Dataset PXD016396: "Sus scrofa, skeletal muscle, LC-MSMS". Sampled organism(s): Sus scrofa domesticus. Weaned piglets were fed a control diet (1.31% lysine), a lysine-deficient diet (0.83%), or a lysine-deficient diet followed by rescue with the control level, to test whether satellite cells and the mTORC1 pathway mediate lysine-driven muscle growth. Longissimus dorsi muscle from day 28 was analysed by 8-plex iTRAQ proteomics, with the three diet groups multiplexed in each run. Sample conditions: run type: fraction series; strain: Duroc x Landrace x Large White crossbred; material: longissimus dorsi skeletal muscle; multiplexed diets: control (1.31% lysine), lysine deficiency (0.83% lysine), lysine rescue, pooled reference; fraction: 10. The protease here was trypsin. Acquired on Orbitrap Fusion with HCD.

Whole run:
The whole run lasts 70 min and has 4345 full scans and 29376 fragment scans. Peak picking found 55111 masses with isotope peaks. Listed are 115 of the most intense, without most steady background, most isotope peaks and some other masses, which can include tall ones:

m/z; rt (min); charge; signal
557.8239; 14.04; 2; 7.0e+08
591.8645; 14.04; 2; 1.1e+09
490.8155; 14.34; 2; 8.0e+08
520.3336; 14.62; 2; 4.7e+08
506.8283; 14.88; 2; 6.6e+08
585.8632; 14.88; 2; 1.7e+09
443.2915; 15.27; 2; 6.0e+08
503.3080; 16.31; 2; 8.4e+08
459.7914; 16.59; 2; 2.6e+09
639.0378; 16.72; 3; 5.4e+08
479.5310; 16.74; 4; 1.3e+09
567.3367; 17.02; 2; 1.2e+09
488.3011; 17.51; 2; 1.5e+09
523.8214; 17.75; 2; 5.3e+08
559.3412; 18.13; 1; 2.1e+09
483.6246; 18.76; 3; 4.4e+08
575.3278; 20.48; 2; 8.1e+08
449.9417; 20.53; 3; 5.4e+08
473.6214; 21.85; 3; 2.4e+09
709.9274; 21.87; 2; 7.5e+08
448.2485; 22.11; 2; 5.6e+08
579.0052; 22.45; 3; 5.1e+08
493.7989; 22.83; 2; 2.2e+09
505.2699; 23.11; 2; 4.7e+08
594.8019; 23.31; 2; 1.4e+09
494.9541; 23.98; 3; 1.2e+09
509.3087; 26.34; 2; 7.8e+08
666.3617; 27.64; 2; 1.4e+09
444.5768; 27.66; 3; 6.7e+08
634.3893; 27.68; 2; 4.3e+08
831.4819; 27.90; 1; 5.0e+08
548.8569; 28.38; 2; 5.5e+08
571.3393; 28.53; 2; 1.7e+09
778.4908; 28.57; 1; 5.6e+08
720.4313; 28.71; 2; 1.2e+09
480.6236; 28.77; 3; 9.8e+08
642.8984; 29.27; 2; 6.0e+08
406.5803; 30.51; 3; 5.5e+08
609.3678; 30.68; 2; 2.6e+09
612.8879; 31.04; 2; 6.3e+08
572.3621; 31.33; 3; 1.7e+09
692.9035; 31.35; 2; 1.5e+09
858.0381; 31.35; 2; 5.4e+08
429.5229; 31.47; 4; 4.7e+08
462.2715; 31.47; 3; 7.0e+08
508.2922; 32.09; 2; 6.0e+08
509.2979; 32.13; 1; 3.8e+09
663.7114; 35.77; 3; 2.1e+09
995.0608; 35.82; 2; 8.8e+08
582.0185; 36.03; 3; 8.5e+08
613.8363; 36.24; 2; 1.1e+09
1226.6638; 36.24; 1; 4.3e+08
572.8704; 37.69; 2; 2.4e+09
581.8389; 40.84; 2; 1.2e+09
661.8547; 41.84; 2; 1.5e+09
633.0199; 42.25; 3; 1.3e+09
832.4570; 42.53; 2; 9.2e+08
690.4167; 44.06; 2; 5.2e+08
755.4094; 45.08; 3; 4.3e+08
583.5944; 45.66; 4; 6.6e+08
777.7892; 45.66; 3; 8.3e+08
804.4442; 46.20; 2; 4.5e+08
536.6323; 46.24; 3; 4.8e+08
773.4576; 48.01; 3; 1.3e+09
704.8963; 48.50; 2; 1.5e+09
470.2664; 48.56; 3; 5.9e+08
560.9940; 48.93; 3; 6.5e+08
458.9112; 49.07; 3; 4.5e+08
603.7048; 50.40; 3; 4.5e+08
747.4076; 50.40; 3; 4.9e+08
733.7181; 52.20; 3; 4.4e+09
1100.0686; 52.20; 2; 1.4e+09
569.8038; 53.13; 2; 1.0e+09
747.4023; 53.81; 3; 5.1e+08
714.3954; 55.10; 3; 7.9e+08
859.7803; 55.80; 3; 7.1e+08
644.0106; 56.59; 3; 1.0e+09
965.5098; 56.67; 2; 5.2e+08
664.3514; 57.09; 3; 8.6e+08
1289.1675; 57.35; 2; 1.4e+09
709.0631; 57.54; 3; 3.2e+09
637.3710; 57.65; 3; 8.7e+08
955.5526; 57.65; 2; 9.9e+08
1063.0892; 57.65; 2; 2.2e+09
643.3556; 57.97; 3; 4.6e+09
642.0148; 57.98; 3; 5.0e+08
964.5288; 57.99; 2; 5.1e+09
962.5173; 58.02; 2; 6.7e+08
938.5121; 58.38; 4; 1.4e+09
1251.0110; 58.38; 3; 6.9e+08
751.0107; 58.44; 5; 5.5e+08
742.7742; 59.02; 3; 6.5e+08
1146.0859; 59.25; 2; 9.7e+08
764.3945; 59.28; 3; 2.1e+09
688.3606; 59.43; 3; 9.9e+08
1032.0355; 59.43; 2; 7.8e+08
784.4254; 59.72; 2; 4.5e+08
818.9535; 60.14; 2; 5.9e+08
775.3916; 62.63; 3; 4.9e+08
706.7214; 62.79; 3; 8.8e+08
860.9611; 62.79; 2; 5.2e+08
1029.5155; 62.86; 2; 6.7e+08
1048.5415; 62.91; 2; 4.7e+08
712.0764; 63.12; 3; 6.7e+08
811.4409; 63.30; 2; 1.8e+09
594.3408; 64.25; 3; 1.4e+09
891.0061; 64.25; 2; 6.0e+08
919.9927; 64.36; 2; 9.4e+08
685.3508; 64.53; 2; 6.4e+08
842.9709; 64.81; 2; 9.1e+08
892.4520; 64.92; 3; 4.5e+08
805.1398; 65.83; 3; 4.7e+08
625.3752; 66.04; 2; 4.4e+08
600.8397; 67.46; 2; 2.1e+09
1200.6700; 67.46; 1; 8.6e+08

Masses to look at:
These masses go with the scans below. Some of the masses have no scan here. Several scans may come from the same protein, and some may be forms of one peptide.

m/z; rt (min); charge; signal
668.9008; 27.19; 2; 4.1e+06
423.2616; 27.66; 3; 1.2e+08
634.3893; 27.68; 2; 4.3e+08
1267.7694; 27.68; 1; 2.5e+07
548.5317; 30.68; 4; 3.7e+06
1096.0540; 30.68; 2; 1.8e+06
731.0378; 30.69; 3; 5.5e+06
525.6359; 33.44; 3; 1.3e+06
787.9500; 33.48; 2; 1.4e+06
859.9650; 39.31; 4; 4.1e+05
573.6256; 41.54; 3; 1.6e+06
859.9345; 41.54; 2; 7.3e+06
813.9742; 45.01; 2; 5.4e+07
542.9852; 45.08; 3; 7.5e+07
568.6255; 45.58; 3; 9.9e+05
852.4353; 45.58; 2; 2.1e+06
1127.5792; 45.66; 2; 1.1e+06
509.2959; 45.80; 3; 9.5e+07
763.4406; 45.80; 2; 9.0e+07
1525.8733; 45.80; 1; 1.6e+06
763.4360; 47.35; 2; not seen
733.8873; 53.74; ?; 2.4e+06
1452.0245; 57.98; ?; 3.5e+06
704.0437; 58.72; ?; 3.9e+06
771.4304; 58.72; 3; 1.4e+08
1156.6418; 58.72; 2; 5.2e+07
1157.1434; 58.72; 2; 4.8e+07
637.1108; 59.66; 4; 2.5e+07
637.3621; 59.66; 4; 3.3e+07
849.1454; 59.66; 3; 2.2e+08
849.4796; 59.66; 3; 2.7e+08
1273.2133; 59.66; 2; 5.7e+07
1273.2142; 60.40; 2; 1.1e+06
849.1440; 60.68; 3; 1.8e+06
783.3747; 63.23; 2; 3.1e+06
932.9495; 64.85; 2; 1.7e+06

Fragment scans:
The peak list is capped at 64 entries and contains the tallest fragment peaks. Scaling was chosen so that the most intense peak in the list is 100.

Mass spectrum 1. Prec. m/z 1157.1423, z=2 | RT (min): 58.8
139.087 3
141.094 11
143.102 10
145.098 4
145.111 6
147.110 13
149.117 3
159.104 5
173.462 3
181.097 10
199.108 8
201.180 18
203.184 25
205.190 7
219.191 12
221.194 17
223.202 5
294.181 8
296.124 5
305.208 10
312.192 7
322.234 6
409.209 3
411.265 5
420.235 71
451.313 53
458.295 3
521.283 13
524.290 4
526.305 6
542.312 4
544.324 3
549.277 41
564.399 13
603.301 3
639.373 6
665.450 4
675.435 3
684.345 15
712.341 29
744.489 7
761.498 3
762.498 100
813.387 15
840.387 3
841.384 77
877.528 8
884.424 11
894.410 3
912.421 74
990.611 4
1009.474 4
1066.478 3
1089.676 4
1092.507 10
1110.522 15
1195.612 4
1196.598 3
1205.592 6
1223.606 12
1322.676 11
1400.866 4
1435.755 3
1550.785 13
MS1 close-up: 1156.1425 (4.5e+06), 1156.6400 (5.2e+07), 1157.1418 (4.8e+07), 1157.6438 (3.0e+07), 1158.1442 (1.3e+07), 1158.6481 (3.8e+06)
Annotated peaks:
181.097,internal PT-H2O
199.108,internal PT
294.181,internal PTI-H2O
312.192,internal PTI
420.235,b1
451.313,y1
521.283,a2
549.277,b2
564.399,y2
665.450,y3
684.345,a3
712.341,b3
744.489,y4-H2O
762.498,y4
813.387,a4
841.384,b4
877.528,y5
884.424,a5
894.410,b5-H2O
912.421,b5
990.611,y6
1009.474,b6
1089.676,y7
1092.507,b7-H2O
1110.522,b7
1195.612,a8
1205.592,b8-H2O
1223.606,b8
1322.676,b9
1400.866,y10
1435.755,b10
1550.785,b11
Best candidate: [iTRAQ8plex]-DEYEAPTIVLDPTIK[iTRAQ8plex] as its M+1 isotope (near certain)
From: Titin (A0A480SN35)

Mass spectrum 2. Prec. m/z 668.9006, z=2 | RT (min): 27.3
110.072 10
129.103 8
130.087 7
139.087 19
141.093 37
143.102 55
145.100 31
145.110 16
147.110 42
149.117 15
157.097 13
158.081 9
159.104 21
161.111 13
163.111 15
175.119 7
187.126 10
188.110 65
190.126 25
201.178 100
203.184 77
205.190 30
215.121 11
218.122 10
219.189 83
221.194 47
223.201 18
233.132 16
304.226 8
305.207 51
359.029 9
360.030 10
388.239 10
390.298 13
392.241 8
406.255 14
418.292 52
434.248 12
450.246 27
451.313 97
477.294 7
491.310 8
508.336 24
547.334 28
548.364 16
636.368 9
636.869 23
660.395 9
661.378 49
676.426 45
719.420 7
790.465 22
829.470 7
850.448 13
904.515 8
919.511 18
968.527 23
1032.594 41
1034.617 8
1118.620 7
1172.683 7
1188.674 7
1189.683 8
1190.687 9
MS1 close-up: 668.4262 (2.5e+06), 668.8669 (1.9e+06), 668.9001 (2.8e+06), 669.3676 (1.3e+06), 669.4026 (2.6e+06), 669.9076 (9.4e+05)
Annotated peaks:
390.298,a1
418.292,b1
451.313,y1
491.310,y2-NH3
508.336,y2
547.334,b2
660.395,parent-NH3++
661.378,b3
676.426,y4
790.465,y5
829.470,b5
919.511,y6
Best candidate: [iTRAQ8plex]-IENPAGK[iTRAQ8plex] (very likely)
From: Titin (A0A480SN35)

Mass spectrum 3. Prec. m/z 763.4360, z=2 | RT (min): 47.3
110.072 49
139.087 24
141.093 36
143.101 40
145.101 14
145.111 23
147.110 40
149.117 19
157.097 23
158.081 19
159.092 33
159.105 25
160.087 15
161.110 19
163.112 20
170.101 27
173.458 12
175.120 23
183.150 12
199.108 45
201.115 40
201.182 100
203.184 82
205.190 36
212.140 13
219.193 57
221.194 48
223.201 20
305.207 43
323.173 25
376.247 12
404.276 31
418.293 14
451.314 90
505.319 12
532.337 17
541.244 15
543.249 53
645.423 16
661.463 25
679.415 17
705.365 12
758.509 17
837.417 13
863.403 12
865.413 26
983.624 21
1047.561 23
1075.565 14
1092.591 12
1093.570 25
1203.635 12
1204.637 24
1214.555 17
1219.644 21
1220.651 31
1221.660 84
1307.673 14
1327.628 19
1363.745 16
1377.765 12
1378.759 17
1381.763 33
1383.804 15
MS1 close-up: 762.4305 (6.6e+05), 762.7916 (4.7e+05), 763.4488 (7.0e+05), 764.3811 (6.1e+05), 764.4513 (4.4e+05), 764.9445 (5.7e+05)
Annotated peaks:
159.092,imm(W)
404.276,b1
451.314,y1
705.365,b4
1047.561,y6-H2O
1075.565,b7
Best candidate: [iTRAQ8plex]-VGEDAWIK[iTRAQ8plex] (likely)
From: Titin (A0A480SN35), if the peptide is right

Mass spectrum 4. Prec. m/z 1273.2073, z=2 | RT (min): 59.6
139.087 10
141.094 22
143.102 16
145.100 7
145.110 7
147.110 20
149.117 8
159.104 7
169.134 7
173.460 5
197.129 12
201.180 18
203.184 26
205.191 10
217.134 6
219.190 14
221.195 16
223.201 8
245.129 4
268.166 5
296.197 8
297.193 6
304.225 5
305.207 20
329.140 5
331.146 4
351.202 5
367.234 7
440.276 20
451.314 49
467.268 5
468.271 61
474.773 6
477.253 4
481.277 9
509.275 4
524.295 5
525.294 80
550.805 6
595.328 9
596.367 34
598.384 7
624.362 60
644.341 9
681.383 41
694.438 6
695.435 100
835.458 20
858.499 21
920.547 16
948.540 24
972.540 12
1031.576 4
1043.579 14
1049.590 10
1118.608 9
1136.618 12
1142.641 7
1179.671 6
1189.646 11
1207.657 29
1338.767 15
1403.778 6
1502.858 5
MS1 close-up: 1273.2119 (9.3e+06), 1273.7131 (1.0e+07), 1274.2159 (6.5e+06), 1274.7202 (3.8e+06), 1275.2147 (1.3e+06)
Annotated peaks:
169.134,internal PV-CO
197.129,internal PV
217.134,internal PF-CO
245.129,internal PF
268.166,internal PGI
296.197,internal PVV
367.234,internal APVV
440.276,a1
451.314,y1
468.271,b1
481.277,internal PVVAN
525.294,b2
596.367,a3
598.384,y2
624.362,b3
644.341,internal PVVANY
681.383,b4
695.435,y3
835.458,b6
858.499,y4
920.547,a7
948.540,b7
972.540,y5
1031.576,b8-H2O
1043.579,y6
1049.590,b8
1118.608,b9-H2O
1136.618,b9
1142.641,y7
1189.646,b10-H2O
1207.657,b10
1338.767,y9
1403.778,b12
Best candidate: [iTRAQ8plex]-YGVGPGITSAPVVANYPFK[iTRAQ8plex] (near certain)
From: Titin (A0A480SN35)

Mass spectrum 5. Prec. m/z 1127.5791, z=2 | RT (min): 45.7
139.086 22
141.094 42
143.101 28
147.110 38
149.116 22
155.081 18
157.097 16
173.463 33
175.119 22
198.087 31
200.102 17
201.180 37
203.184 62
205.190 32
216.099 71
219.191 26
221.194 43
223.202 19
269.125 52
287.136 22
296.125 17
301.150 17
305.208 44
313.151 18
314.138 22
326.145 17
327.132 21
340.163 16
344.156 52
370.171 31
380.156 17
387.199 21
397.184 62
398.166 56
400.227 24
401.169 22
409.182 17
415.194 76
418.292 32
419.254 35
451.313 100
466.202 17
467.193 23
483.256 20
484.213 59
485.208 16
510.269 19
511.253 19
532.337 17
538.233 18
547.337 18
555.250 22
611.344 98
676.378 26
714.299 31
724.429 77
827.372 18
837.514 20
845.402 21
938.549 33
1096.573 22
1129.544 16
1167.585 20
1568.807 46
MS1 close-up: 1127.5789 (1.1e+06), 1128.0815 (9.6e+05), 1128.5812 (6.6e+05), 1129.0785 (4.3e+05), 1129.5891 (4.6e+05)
Annotated peaks:
198.087,b2-H2O
200.102,internal AGA
216.099,b2
269.125,b3-H2O
287.136,b3
301.150,internal TAGA
326.145,b4-H2O
327.132,b4-NH3
344.156,b4
387.199,a5
397.184,b5-H2O
398.166,b5-NH3
415.194,b5
451.313,y1
510.269,b6-H2O
511.253,b6-NH3
611.344,y2
724.429,y3
837.514,y4
938.549,y5
1568.807,y11
Best candidate: NTAGAISAPSESTETIIC[Carbamidomethyl]K[iTRAQ8plex] (near certain)
From: Titin (A0A480SN35)

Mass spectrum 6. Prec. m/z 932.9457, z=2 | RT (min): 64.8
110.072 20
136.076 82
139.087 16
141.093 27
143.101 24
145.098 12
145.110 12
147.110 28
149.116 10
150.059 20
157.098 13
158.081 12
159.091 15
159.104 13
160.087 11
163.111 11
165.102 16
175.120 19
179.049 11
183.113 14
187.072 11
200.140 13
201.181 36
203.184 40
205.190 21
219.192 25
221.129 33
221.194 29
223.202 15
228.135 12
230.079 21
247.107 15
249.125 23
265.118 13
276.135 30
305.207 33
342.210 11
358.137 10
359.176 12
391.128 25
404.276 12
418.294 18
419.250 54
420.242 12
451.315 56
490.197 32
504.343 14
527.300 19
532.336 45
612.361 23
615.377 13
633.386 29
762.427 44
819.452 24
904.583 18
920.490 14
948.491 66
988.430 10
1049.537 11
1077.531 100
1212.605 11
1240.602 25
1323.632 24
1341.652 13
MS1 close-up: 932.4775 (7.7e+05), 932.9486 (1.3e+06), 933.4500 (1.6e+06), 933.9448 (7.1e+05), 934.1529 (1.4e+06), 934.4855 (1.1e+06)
Annotated peaks:
136.076,imm(Y)
150.059,y1
249.125,y2
359.176,y3-H2O
419.250,b1
504.343,a2
532.336,b2
615.377,b3-H2O
633.386,b3
762.427,b4
819.452,b5
920.490,a6
948.491,b6
1049.537,a7
1077.531,b7
1212.605,a8
1240.602,b8
1323.632,b9-H2O
1341.652,b9
Best candidate: [iTRAQ8plex]-NLTEGEEYTFQVM (near certain)
From: Titin (A0A480SN35)

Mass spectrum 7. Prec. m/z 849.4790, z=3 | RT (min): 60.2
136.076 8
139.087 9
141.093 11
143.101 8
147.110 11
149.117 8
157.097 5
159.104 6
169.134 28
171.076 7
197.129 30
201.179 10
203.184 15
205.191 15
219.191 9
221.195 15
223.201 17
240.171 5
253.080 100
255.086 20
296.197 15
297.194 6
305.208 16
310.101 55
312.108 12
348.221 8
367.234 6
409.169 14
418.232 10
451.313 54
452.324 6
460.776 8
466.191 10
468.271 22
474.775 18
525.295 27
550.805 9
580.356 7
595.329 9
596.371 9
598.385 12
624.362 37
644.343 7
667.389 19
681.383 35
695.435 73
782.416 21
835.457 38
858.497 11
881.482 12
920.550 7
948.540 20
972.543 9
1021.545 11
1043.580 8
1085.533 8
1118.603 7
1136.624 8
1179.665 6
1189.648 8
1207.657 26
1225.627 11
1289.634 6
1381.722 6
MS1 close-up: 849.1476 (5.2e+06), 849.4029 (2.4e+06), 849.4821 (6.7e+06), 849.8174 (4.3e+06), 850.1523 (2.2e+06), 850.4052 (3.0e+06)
Annotated peaks:
136.076,imm(Y)
296.197,internal PVV
348.221,y3++
367.234,internal APVV
451.313,y1
468.271,b1
525.295,b2
596.371,a3
598.385,y2
624.362,b3
681.383,b4
695.435,y3
835.457,b6
858.497,y4
920.550,a7
948.540,b7
972.543,y5
1043.580,y6
1118.603,b9-H2O
1136.624,b9
1179.665,a10
1189.648,b10-H2O
1207.657,b10
Best candidate: [iTRAQ8plex]-YGVGPGITSAPVVANYPFK[iTRAQ8plex] as its M+1 isotope (near certain)
From: Titin (A0A480SN35)

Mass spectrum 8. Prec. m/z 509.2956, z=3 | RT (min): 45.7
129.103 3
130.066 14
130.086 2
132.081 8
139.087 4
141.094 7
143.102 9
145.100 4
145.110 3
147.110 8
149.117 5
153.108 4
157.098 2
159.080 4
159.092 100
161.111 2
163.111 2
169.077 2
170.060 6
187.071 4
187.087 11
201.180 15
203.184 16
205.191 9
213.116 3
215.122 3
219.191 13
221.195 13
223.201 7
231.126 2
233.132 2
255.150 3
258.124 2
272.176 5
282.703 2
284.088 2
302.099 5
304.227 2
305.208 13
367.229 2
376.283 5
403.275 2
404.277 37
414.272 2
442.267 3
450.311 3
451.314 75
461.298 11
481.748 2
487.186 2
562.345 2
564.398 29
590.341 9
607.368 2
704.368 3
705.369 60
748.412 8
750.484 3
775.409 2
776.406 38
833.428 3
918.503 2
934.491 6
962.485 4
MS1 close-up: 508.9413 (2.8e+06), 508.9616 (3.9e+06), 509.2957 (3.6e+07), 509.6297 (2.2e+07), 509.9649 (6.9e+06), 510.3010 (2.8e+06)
Annotated peaks:
159.092,imm(W)
187.071,internal GE
258.124,internal AW
282.703,y2++
284.088,internal GED-H2O
302.099,internal GED
367.229,y3-NH3++
376.283,a1
404.277,b1
451.314,y1
461.298,b2
562.345,a3
564.398,y2
590.341,b3
705.369,b4
748.412,a5
750.484,y3
776.406,b5
934.491,a6
962.485,b6
Best candidate: [iTRAQ8plex]-VGEDAWIK[iTRAQ8plex] (near certain)
From: Titin (A0A480SN35)

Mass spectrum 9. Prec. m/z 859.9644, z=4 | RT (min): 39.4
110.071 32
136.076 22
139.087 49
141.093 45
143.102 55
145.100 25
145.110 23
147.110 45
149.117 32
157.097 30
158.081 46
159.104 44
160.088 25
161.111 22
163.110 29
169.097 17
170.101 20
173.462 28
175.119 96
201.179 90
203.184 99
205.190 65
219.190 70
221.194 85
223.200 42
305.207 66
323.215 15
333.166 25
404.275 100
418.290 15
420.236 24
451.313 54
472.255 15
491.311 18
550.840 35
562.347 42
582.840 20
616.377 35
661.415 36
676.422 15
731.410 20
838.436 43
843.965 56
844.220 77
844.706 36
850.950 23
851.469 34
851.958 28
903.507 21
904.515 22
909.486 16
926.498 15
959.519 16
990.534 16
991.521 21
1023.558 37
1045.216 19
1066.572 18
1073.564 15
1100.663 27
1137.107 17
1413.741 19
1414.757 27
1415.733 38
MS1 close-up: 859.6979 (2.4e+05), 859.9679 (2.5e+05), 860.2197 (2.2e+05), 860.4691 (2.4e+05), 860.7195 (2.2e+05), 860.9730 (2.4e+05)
Annotated peaks:
136.076,imm(Y)
175.119,y1
404.275,b1
491.311,b2
550.840,y7-CH4SO++
562.347,b3
582.840,y7++
661.415,b4
843.965,parent-CH4SO++++
844.220,parent-CH4SO++++ isotope
903.507,b6
904.515,b6 isotope
1066.572,b7
1100.663,y7-CH4SO
1137.107,b16++
Best candidate: [iTRAQ8plex]-VSAVNQYGK[iTRAQ8plex]GESVESEPVK[iTRAQ8plex]M[Oxidation]VDR (very likely)
From: Titin (A0A480SN35)

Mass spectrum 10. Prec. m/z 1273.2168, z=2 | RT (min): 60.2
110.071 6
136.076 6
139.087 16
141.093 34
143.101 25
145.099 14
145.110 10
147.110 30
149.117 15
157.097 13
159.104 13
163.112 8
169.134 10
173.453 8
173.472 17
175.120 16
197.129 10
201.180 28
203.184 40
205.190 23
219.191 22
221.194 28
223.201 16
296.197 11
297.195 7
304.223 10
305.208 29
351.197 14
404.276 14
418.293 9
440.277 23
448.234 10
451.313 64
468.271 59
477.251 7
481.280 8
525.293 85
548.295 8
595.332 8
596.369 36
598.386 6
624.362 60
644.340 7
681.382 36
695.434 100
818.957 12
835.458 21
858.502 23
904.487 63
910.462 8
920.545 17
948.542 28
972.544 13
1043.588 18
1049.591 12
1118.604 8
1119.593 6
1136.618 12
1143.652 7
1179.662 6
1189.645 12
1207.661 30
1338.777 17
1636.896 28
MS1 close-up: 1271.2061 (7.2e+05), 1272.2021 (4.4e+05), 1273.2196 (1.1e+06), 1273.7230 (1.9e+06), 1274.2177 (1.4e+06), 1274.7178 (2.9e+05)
The same precursor as scan 4. The peaks in common include scan 4's b10, y1, y2, y3, y4, y5, y6 and y9.
Annotated peaks:
136.076,imm(Y)
157.097,internal GV
169.134,internal PV-CO
197.129,internal PV
296.197,internal PVV
440.277,a1
451.313,y1
468.271,b1
525.293,b2
596.369,a3
598.386,y2
624.362,b3
644.340,internal PVVANY
681.382,b4
695.434,y3
835.458,b6
858.502,y4
920.545,a7
948.542,b7
972.544,y5
1043.588,y6
1049.591,b8
1118.604,b9-H2O
1136.618,b9
1179.662,a10
1189.645,b10-H2O
1207.661,b10
1338.777,y9
Best candidate: [iTRAQ8plex]-YGVGPGITSAPVVANYPFK[iTRAQ8plex] (near certain)
From: Titin (A0A480SN35)

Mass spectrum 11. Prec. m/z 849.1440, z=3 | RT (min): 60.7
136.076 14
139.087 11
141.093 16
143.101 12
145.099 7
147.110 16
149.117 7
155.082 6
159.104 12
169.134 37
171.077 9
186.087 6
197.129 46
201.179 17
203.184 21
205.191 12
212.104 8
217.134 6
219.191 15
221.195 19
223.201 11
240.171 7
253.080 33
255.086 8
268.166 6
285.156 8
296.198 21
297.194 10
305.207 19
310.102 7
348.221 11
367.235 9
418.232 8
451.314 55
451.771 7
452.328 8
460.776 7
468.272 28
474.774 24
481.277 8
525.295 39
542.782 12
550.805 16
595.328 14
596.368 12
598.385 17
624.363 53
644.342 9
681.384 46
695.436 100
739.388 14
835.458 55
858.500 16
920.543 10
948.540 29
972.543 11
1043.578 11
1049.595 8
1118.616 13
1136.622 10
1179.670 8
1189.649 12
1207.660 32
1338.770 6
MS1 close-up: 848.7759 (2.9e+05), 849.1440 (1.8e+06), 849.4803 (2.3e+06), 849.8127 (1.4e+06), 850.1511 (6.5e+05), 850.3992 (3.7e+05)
Same neutral mass as scan 10, at another charge. Shared peaks include scan 10's b10, y1, y2, y3, y4, y5, y6 and y9.
Annotated peaks:
136.076,imm(Y)
155.082,internal GP
169.134,internal PV-CO
186.087,internal AN
197.129,internal PV
212.104,internal GPG
268.166,internal PGI
285.156,internal VAN
296.198,internal PVV
348.221,y3++
367.235,internal APVV
451.314,y1
468.272,b1
481.277,internal PVVAN
525.295,b2
596.368,a3
598.385,y2
624.363,b3
644.342,internal PVVANY
681.384,b4
695.436,y3
835.458,b6
858.500,y4
920.543,a7
948.540,b7
972.543,y5
1043.578,y6
1049.595,b8
1118.616,b9-H2O
1136.622,b9
1179.670,a10
1189.649,b10-H2O
1207.660,b10
1338.770,y9
Best candidate: [iTRAQ8plex]-YGVGPGITSAPVVANYPFK[iTRAQ8plex] (near certain)
From: Titin (A0A480SN35)

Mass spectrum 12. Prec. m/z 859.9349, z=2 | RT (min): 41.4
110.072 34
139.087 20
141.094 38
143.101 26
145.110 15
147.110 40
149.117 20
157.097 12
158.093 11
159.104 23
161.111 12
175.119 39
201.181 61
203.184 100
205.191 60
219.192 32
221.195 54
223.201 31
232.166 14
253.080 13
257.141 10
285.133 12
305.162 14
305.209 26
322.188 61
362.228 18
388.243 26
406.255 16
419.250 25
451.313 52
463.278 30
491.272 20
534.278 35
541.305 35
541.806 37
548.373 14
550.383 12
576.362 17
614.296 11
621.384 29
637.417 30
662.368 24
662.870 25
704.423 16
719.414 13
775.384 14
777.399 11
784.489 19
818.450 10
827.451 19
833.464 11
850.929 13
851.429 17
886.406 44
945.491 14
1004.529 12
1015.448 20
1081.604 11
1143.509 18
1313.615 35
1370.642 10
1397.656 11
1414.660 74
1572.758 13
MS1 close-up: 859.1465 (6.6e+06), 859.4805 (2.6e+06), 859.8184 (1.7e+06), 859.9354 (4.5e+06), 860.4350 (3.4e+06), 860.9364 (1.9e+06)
Annotated peaks:
158.093,y1-NH3
175.119,y1
305.162,y2-NH3
322.188,y2
406.255,b1
463.278,b2
548.373,a3
576.362,b3
614.296,y4
704.423,b4
833.464,b5
850.929,parent-H2O++
851.429,parent-NH3++
886.406,y7
1004.529,b7
1015.448,y8
1143.509,y9
1313.615,y11
Best candidate: [iTRAQ8plex]-TGLQEGNTYEFR (near certain)
From: Titin (A0A480SN35)

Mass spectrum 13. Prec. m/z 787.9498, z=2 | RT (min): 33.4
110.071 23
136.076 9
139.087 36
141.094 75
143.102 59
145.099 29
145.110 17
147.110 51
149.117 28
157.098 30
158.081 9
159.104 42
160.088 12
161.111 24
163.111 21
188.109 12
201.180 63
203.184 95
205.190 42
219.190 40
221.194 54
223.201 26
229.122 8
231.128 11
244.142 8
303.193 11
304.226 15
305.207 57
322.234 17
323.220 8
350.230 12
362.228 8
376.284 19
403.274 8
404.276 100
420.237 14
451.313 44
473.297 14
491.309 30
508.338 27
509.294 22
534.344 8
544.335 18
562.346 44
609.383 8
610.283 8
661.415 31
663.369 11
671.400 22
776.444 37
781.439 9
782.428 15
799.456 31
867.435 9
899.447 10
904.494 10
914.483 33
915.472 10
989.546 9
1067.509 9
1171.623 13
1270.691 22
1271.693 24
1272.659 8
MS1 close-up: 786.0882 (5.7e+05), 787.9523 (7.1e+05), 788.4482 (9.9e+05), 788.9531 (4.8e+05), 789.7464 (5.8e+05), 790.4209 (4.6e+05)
Against scan 9, this peptide measures about 1861.94 Da lighter. Recurring here: scan 9's b1, b2, b3 and b4.
Annotated peaks:
136.076,imm(Y)
376.284,a1
404.276,b1
451.313,y1
473.297,b2-H2O
491.309,b2
508.338,y2
534.344,a3
544.335,b3-H2O
562.346,b3
661.415,b4
671.400,y3
776.444,b5
782.428,y4-NH3
799.456,y4
904.494,b6
914.483,y5
1171.623,y8
Best candidate: [iTRAQ8plex]-VSAVN[Deamidated]QYGK[iTRAQ8plex] (near certain)
From: Titin (A0A480SN35)

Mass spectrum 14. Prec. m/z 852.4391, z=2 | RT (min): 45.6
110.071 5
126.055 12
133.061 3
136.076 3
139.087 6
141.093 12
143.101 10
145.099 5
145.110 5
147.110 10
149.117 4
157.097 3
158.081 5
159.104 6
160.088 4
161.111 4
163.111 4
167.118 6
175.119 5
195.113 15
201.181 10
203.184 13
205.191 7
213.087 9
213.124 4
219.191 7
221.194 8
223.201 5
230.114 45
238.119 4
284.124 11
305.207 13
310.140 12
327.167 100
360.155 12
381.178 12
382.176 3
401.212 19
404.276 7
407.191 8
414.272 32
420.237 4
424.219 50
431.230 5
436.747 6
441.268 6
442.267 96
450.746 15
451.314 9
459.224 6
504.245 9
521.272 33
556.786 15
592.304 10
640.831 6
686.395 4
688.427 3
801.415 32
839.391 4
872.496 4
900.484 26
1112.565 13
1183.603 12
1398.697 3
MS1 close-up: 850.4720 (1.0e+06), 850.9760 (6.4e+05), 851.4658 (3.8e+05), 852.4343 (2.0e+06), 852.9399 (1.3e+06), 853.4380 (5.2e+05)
Annotated peaks:
110.071,imm(H)
133.061,y1
167.118,internal PP-CO
195.113,internal PP
213.087,y2-NH3
230.114,y2
284.124,internal PDA
310.140,y3-NH3
327.167,y3
360.155,internal PFD
381.178,internal PDAP
407.191,y4-NH3
414.272,a1
424.219,y4
442.267,b1
459.224,internal PFDV
504.245,y5-NH3
521.272,y5
556.786,b7++
592.304,y6
640.831,b9++
686.395,b3
801.415,b4
872.496,a5
900.484,b5
1112.565,b7
1183.603,b8
Best candidate: [iTRAQ8plex]-HPFDVPDAPPPPN (near certain)
From: Titin (A0A480SN35)

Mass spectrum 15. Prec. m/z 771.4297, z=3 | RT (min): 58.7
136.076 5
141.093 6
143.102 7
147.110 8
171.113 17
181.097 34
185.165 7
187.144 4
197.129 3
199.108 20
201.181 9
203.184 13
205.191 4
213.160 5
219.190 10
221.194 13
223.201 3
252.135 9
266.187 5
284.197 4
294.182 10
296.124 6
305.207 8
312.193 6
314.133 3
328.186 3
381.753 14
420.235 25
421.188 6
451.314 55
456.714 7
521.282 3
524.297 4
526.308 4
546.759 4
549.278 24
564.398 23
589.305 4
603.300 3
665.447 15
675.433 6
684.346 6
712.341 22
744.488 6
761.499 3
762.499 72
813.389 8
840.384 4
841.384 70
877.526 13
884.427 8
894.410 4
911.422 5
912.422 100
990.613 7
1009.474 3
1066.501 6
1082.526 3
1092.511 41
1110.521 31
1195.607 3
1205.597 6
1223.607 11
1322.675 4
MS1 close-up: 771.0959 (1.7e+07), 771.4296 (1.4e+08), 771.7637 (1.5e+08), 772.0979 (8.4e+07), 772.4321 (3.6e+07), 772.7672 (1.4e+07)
Annotated peaks:
136.076,imm(Y)
171.113,internal PT-CO
181.097,internal PT-H2O
185.165,internal IV-CO
199.108,internal PT
213.160,internal IV
294.182,internal PTI-H2O
296.124,internal DPT-H2O
312.193,internal PTI
314.133,internal DPT
328.186,internal VLD
381.753,y4++
420.235,b1
451.314,y1
521.282,a2
549.278,b2
564.398,y2
665.447,y3
684.346,a3
712.341,b3
744.488,y4-H2O
762.499,y4
813.389,a4
841.384,b4
877.526,y5
884.427,a5
894.410,b5-H2O
912.422,b5
990.613,y6
1009.474,b6
1082.526,a7
1092.511,b7-H2O
1110.521,b7
1195.607,a8
1205.597,b8-H2O
1223.607,b8
1322.675,b9
Best candidate: [iTRAQ8plex]-DEYEAPTIVLDPTIK[iTRAQ8plex] (near certain)
From: Titin (A0A480SN35)

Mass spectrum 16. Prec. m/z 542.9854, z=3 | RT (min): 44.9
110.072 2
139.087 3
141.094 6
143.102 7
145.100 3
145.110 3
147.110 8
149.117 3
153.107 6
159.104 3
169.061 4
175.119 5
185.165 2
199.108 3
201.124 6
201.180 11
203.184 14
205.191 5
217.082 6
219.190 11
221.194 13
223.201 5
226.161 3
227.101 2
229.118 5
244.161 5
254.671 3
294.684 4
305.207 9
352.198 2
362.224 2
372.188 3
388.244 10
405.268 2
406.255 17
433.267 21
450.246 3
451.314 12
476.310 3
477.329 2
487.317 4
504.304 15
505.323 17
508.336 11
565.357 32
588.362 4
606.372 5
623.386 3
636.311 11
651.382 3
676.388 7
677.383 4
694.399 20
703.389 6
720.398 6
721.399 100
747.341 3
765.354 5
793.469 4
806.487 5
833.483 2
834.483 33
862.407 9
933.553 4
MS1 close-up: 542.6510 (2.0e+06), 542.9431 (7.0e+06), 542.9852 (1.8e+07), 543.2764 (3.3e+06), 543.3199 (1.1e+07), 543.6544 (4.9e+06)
Annotated peaks:
201.124,internal VT
217.082,internal TD
226.161,y1++
229.118,internal DL
254.671,y2++
406.255,b1
451.314,y1
477.329,a2
487.317,b2-H2O
505.323,b2
508.336,y2
565.357,y3
588.362,b3-H2O
606.372,b3
676.388,y4-H2O
694.399,y4
703.389,b4-H2O
721.399,b4
793.469,y5
806.487,a5
834.483,b5
933.553,b6
Best candidate: [iTRAQ8plex]-TVTDLVEGGK[iTRAQ8plex] (near certain)
From: Titin (A0A480SN35)

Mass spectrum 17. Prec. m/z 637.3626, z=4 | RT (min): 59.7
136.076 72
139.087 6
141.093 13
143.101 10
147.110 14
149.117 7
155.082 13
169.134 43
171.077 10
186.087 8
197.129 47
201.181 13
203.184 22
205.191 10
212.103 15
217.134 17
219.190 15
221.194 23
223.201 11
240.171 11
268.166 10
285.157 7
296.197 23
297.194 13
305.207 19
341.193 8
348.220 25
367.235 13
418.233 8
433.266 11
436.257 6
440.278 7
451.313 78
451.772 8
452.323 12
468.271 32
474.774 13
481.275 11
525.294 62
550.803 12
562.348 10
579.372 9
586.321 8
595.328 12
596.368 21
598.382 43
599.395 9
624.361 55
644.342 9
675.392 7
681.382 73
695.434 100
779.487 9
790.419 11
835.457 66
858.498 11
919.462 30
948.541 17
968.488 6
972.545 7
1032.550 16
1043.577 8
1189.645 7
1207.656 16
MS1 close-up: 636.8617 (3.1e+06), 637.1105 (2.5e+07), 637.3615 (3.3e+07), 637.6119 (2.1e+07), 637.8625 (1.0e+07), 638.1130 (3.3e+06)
Annotated peaks:
136.076,imm(Y)
155.082,internal GP
169.134,internal PV-CO
186.087,internal AN
197.129,internal PV
212.103,internal GPG
268.166,internal PGI
285.157,internal VAN
296.197,internal PVV
348.220,y3++
440.278,a1
451.313,y1
468.271,b1
481.275,internal PVVAN
525.294,b2
596.368,a3
598.382,y2
624.361,b3
681.382,b4
695.434,y3
835.457,b6
858.498,y4
948.541,b7
972.545,y5
1043.577,y6
1189.645,b10-H2O
1207.656,b10
Best candidate: [iTRAQ8plex]-YGVGPGITSAPVVANYPFK[iTRAQ8plex] as its M+1 isotope (near certain)
From: Titin (A0A480SN35)

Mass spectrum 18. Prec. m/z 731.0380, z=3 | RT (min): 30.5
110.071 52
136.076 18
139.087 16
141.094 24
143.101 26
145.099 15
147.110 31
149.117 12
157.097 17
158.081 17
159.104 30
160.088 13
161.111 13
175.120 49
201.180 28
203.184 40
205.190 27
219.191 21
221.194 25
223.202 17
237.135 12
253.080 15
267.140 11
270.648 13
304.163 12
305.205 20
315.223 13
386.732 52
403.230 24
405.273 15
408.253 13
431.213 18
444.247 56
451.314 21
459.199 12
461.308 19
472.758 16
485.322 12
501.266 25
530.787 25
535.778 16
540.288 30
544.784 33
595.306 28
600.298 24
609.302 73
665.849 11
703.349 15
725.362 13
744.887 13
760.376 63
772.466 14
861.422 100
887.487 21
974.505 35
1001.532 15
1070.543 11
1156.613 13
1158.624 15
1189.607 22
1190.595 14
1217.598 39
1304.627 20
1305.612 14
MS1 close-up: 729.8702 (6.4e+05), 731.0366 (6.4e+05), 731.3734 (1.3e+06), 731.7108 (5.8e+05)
Annotated peaks:
110.071,imm(H)
136.076,imm(Y)
175.120,y1
237.135,internal HV
270.648,y4++
304.163,y2
386.732,b4++
403.230,y3
431.213,y7++
444.247,b5++
459.199,internal TGYH
461.308,b1
472.758,b6++
501.266,b7++
535.778,b8-H2O++
540.288,y4
544.784,b8++
600.298,b9-H2O++
609.302,b9++
665.849,b10++
703.349,y5
725.362,parent-NH3+++
744.887,b12++
760.376,y6
772.466,b4
861.422,y7
887.487,b5
974.505,y8
1001.532,b7
1070.543,b8-H2O
1189.607,a9
1190.595,y10
1217.598,b9
1304.627,y12
Best candidate: [iTRAQ8plex]-RPVDDGGSEITGYHVER (near certain)
From: Titin (A0A480SN35)

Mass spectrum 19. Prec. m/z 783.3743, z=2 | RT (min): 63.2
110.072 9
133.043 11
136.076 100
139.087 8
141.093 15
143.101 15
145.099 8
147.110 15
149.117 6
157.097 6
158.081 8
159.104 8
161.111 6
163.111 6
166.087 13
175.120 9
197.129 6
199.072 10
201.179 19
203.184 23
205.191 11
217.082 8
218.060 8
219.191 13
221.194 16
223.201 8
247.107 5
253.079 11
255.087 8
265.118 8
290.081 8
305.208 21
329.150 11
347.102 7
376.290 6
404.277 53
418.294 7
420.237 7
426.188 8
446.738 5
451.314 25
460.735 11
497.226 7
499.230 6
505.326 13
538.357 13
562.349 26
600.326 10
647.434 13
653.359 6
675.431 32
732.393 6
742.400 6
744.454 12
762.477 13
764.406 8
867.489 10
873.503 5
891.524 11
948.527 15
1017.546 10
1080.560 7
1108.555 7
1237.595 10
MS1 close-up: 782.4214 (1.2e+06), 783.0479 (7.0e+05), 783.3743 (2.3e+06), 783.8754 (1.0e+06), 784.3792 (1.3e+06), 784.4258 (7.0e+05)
Annotated peaks:
133.043,imm(C(cam))
136.076,imm(Y)
166.087,y1
199.072,internal SE-H2O
217.082,internal SE
218.060,internal GC[Carbamidomethyl]
290.081,internal C[Carbamidomethyl]E
329.150,y2
347.102,internal EGC[Carbamidomethyl]
376.290,a1
404.277,b1
505.326,b2
562.349,b3
647.434,a4
675.431,b4
744.454,b5-H2O
762.477,b5
873.503,b6-H2O
891.524,b6
948.527,b7
1080.560,a8
1108.555,b8
1237.595,b9
Best candidate: [iTRAQ8plex]-VTGLSEGC[Carbamidomethyl]EYF (near certain)
From: Titin (A0A480SN35)

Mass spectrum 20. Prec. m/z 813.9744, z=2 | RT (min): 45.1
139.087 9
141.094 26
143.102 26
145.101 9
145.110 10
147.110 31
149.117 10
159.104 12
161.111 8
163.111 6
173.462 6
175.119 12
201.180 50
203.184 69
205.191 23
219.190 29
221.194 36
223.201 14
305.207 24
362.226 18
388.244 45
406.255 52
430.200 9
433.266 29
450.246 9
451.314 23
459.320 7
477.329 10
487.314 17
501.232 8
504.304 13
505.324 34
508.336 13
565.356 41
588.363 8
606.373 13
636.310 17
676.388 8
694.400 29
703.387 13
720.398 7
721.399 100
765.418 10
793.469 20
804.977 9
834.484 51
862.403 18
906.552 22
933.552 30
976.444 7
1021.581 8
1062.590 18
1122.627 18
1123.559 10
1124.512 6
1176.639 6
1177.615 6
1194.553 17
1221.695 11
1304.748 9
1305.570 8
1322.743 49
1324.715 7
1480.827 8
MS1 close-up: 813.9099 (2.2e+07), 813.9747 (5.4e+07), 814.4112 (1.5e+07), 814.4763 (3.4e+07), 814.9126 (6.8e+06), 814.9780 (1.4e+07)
The same neutral mass as scan 16, in a different charge state and at about the same time. The peaks in common include that scan's b4, b5, b6, y1, y2, y3, y4 and y5.
Annotated peaks:
406.255,b1
451.314,y1
477.329,a2
487.314,b2-H2O
505.324,b2
508.336,y2
565.356,y3
588.363,b3-H2O
606.373,b3
676.388,y4-H2O
694.400,y4
703.387,b4-H2O
721.399,b4
793.469,y5
804.977,parent-H2O++
834.484,b5
906.552,y6
933.552,b6
1021.581,y7
1062.590,b7
1122.627,y8
1176.639,b9
1221.695,y9
Best candidate: [iTRAQ8plex]-TVTDLVEGGK[iTRAQ8plex] (near certain)
From: Titin (A0A480SN35)

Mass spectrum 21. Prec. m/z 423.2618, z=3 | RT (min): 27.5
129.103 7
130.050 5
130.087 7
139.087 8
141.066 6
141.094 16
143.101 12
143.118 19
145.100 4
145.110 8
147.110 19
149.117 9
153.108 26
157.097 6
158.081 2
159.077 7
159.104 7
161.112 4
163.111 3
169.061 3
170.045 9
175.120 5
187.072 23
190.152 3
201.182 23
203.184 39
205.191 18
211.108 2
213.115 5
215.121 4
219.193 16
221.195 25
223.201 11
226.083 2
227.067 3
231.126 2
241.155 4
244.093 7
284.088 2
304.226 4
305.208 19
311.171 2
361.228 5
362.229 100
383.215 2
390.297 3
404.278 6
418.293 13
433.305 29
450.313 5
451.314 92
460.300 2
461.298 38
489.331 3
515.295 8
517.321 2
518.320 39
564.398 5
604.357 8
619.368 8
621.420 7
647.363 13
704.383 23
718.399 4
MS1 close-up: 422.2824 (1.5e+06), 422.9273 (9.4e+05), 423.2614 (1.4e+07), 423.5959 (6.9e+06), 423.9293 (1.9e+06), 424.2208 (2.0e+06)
Annotated peaks:
129.103,internal VG-CO
157.097,internal VG
159.077,internal GE-CO
169.061,internal GE-H2O
187.072,internal GE
226.083,internal GEG-H2O
244.093,internal GEG
305.208,cleaved tag
362.229,b1
433.305,a2
451.314,y1
461.298,b2
518.320,b3
564.398,y2
619.368,a4
621.420,y3
647.363,b4
704.383,b5
Best candidate: [iTRAQ8plex]-GVGEGLK[iTRAQ8plex] (near certain)
From: Titin (A0A480SN35)

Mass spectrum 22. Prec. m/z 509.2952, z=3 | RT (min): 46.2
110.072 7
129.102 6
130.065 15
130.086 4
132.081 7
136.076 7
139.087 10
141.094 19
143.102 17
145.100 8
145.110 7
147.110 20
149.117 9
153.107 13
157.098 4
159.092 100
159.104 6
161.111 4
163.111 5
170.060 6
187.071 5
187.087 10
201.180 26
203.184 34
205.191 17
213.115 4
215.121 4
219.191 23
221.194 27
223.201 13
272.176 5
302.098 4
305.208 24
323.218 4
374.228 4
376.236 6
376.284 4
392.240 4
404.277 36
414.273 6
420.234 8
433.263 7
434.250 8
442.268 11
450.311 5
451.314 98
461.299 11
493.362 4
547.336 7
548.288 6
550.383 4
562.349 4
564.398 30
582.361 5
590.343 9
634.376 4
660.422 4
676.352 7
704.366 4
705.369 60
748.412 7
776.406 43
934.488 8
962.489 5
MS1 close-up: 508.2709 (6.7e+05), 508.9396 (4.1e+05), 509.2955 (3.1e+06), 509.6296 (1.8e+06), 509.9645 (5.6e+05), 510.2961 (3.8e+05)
The same precursor as scan 8 and at about the same time. The peaks in common include scan 8's b1, b2, b3, b4, b5, b6, y1 and y2.
Annotated peaks:
159.092,imm(W)
187.071,internal GE
302.098,internal GED
376.284,a1
404.277,b1
451.314,y1
461.299,b2
562.349,a3
564.398,y2
590.343,b3
705.369,b4
748.412,a5
776.406,b5
934.488,a6
962.489,b6
Best candidate: [iTRAQ8plex]-VGEDAWIK[iTRAQ8plex] (near certain)
From: Titin (A0A480SN35)

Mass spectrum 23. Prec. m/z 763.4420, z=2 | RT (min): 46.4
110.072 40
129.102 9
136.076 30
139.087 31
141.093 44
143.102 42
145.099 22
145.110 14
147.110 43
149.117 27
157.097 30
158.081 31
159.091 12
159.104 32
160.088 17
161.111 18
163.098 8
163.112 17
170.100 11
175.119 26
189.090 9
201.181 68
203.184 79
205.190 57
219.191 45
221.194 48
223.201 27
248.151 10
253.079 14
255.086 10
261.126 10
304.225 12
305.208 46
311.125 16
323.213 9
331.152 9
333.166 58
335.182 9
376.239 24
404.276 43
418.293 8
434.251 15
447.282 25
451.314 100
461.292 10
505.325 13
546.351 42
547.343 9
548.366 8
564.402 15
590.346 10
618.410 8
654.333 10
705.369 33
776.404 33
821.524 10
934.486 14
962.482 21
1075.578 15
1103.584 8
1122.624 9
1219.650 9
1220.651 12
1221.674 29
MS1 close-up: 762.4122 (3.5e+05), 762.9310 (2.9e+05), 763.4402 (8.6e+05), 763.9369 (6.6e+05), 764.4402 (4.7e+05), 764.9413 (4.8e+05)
Same neutral mass as scan 8, in a different charge state. Recurring here: that scan's b1, b3, b4, b5, b6, y1 and y2.
Annotated peaks:
159.091,imm(W)
404.276,b1
451.314,y1
564.402,y2
590.346,b3
705.369,b4
776.404,b5
821.524,y4
934.486,a6
962.482,b6
1075.578,b7
1122.624,y7
Best candidate: [iTRAQ8plex]-VGEDAWIK[iTRAQ8plex] (near certain)
From: Titin (A0A480SN35)

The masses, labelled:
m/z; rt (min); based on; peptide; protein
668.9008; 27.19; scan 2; [iTRAQ8plex]-IENPAGK[iTRAQ8plex]; Titin (A0A480SN35)
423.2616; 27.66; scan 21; [iTRAQ8plex]-GVGEGLK[iTRAQ8plex]; Titin (A0A480SN35)
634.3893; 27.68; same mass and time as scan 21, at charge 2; [iTRAQ8plex]-GVGEGLK[iTRAQ8plex]; Titin (A0A480SN35)
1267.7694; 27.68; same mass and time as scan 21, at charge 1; [iTRAQ8plex]-GVGEGLK[iTRAQ8plex]; Titin (A0A480SN35)
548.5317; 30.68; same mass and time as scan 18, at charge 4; [iTRAQ8plex]-RPVDDGGSEITGYHVER; Titin (A0A480SN35)
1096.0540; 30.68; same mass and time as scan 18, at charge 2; [iTRAQ8plex]-RPVDDGGSEITGYHVER; Titin (A0A480SN35)
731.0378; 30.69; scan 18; [iTRAQ8plex]-RPVDDGGSEITGYHVER; Titin (A0A480SN35)
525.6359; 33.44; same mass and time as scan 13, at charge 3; [iTRAQ8plex]-VSAVN[Deamidated]QYGK[iTRAQ8plex]; Titin (A0A480SN35)
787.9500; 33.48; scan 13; [iTRAQ8plex]-VSAVN[Deamidated]QYGK[iTRAQ8plex]; Titin (A0A480SN35)
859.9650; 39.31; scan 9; [iTRAQ8plex]-VSAVNQYGK[iTRAQ8plex]GESVESEPVK[iTRAQ8plex]M[Oxidation]VDR; Titin (A0A480SN35)
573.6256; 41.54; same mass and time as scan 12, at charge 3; [iTRAQ8plex]-TGLQEGNTYEFR; Titin (A0A480SN35)
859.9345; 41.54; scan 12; [iTRAQ8plex]-TGLQEGNTYEFR; Titin (A0A480SN35)
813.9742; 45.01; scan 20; [iTRAQ8plex]-TVTDLVEGGK[iTRAQ8plex]; Titin (A0A480SN35)
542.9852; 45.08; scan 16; [iTRAQ8plex]-TVTDLVEGGK[iTRAQ8plex]; Titin (A0A480SN35)
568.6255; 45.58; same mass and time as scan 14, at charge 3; [iTRAQ8plex]-HPFDVPDAPPPPN; Titin (A0A480SN35)
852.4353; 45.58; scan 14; [iTRAQ8plex]-HPFDVPDAPPPPN; Titin (A0A480SN35)
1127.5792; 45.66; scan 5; NTAGAISAPSESTETIIC[Carbamidomethyl]K[iTRAQ8plex]; Titin (A0A480SN35)
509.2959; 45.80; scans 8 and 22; [iTRAQ8plex]-VGEDAWIK[iTRAQ8plex]; Titin (A0A480SN35)
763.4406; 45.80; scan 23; [iTRAQ8plex]-VGEDAWIK[iTRAQ8plex]; Titin (A0A480SN35)
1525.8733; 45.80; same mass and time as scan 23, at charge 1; [iTRAQ8plex]-VGEDAWIK[iTRAQ8plex]; Titin (A0A480SN35)
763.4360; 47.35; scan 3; [iTRAQ8plex]-VGEDAWIK[iTRAQ8plex] (uncertain); Titin (A0A480SN35), if the peptide is right
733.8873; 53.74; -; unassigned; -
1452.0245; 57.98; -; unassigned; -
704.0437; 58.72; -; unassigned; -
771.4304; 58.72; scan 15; [iTRAQ8plex]-DEYEAPTIVLDPTIK[iTRAQ8plex]; Titin (A0A480SN35)
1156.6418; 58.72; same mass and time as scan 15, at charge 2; [iTRAQ8plex]-DEYEAPTIVLDPTIK[iTRAQ8plex]; Titin (A0A480SN35)
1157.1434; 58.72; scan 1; [iTRAQ8plex]-DEYEAPTIVLDPTIK[iTRAQ8plex] as its M+1 isotope; Titin (A0A480SN35)
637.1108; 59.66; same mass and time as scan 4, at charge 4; [iTRAQ8plex]-YGVGPGITSAPVVANYPFK[iTRAQ8plex]; Titin (A0A480SN35)
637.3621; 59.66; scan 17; [iTRAQ8plex]-YGVGPGITSAPVVANYPFK[iTRAQ8plex] as its M+1 isotope; Titin (A0A480SN35)
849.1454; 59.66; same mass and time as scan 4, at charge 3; [iTRAQ8plex]-YGVGPGITSAPVVANYPFK[iTRAQ8plex]; Titin (A0A480SN35)
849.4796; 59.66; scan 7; [iTRAQ8plex]-YGVGPGITSAPVVANYPFK[iTRAQ8plex] as its M+1 isotope; Titin (A0A480SN35)
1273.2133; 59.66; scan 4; [iTRAQ8plex]-YGVGPGITSAPVVANYPFK[iTRAQ8plex]; Titin (A0A480SN35)
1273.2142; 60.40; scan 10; [iTRAQ8plex]-YGVGPGITSAPVVANYPFK[iTRAQ8plex]; Titin (A0A480SN35)
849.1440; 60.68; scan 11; [iTRAQ8plex]-YGVGPGITSAPVVANYPFK[iTRAQ8plex]; Titin (A0A480SN35)
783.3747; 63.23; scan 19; [iTRAQ8plex]-VTGLSEGC[Carbamidomethyl]EYF; Titin (A0A480SN35)
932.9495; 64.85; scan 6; [iTRAQ8plex]-NLTEGEEYTFQVM; Titin (A0A480SN35)

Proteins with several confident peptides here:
- Scans 1, 2, 4, 5, 6, 7, 8, 9, 10, 11, 12, 13, 14, 15, 16, 17, 18, 19, 20, 21, 22 and 23: 14 peptides of Titin (A0A480SN35). These scans cover residues 14932-14938, 14946-14958, 15109-15118, 15127-15160, 15321-15343, 15369-15385, 15409-15420, 15489-15496, 15624-15630, 15703-15713, 15801-15813 and 16014-16032 of its 28113 residues. Scan 3 may belong here too.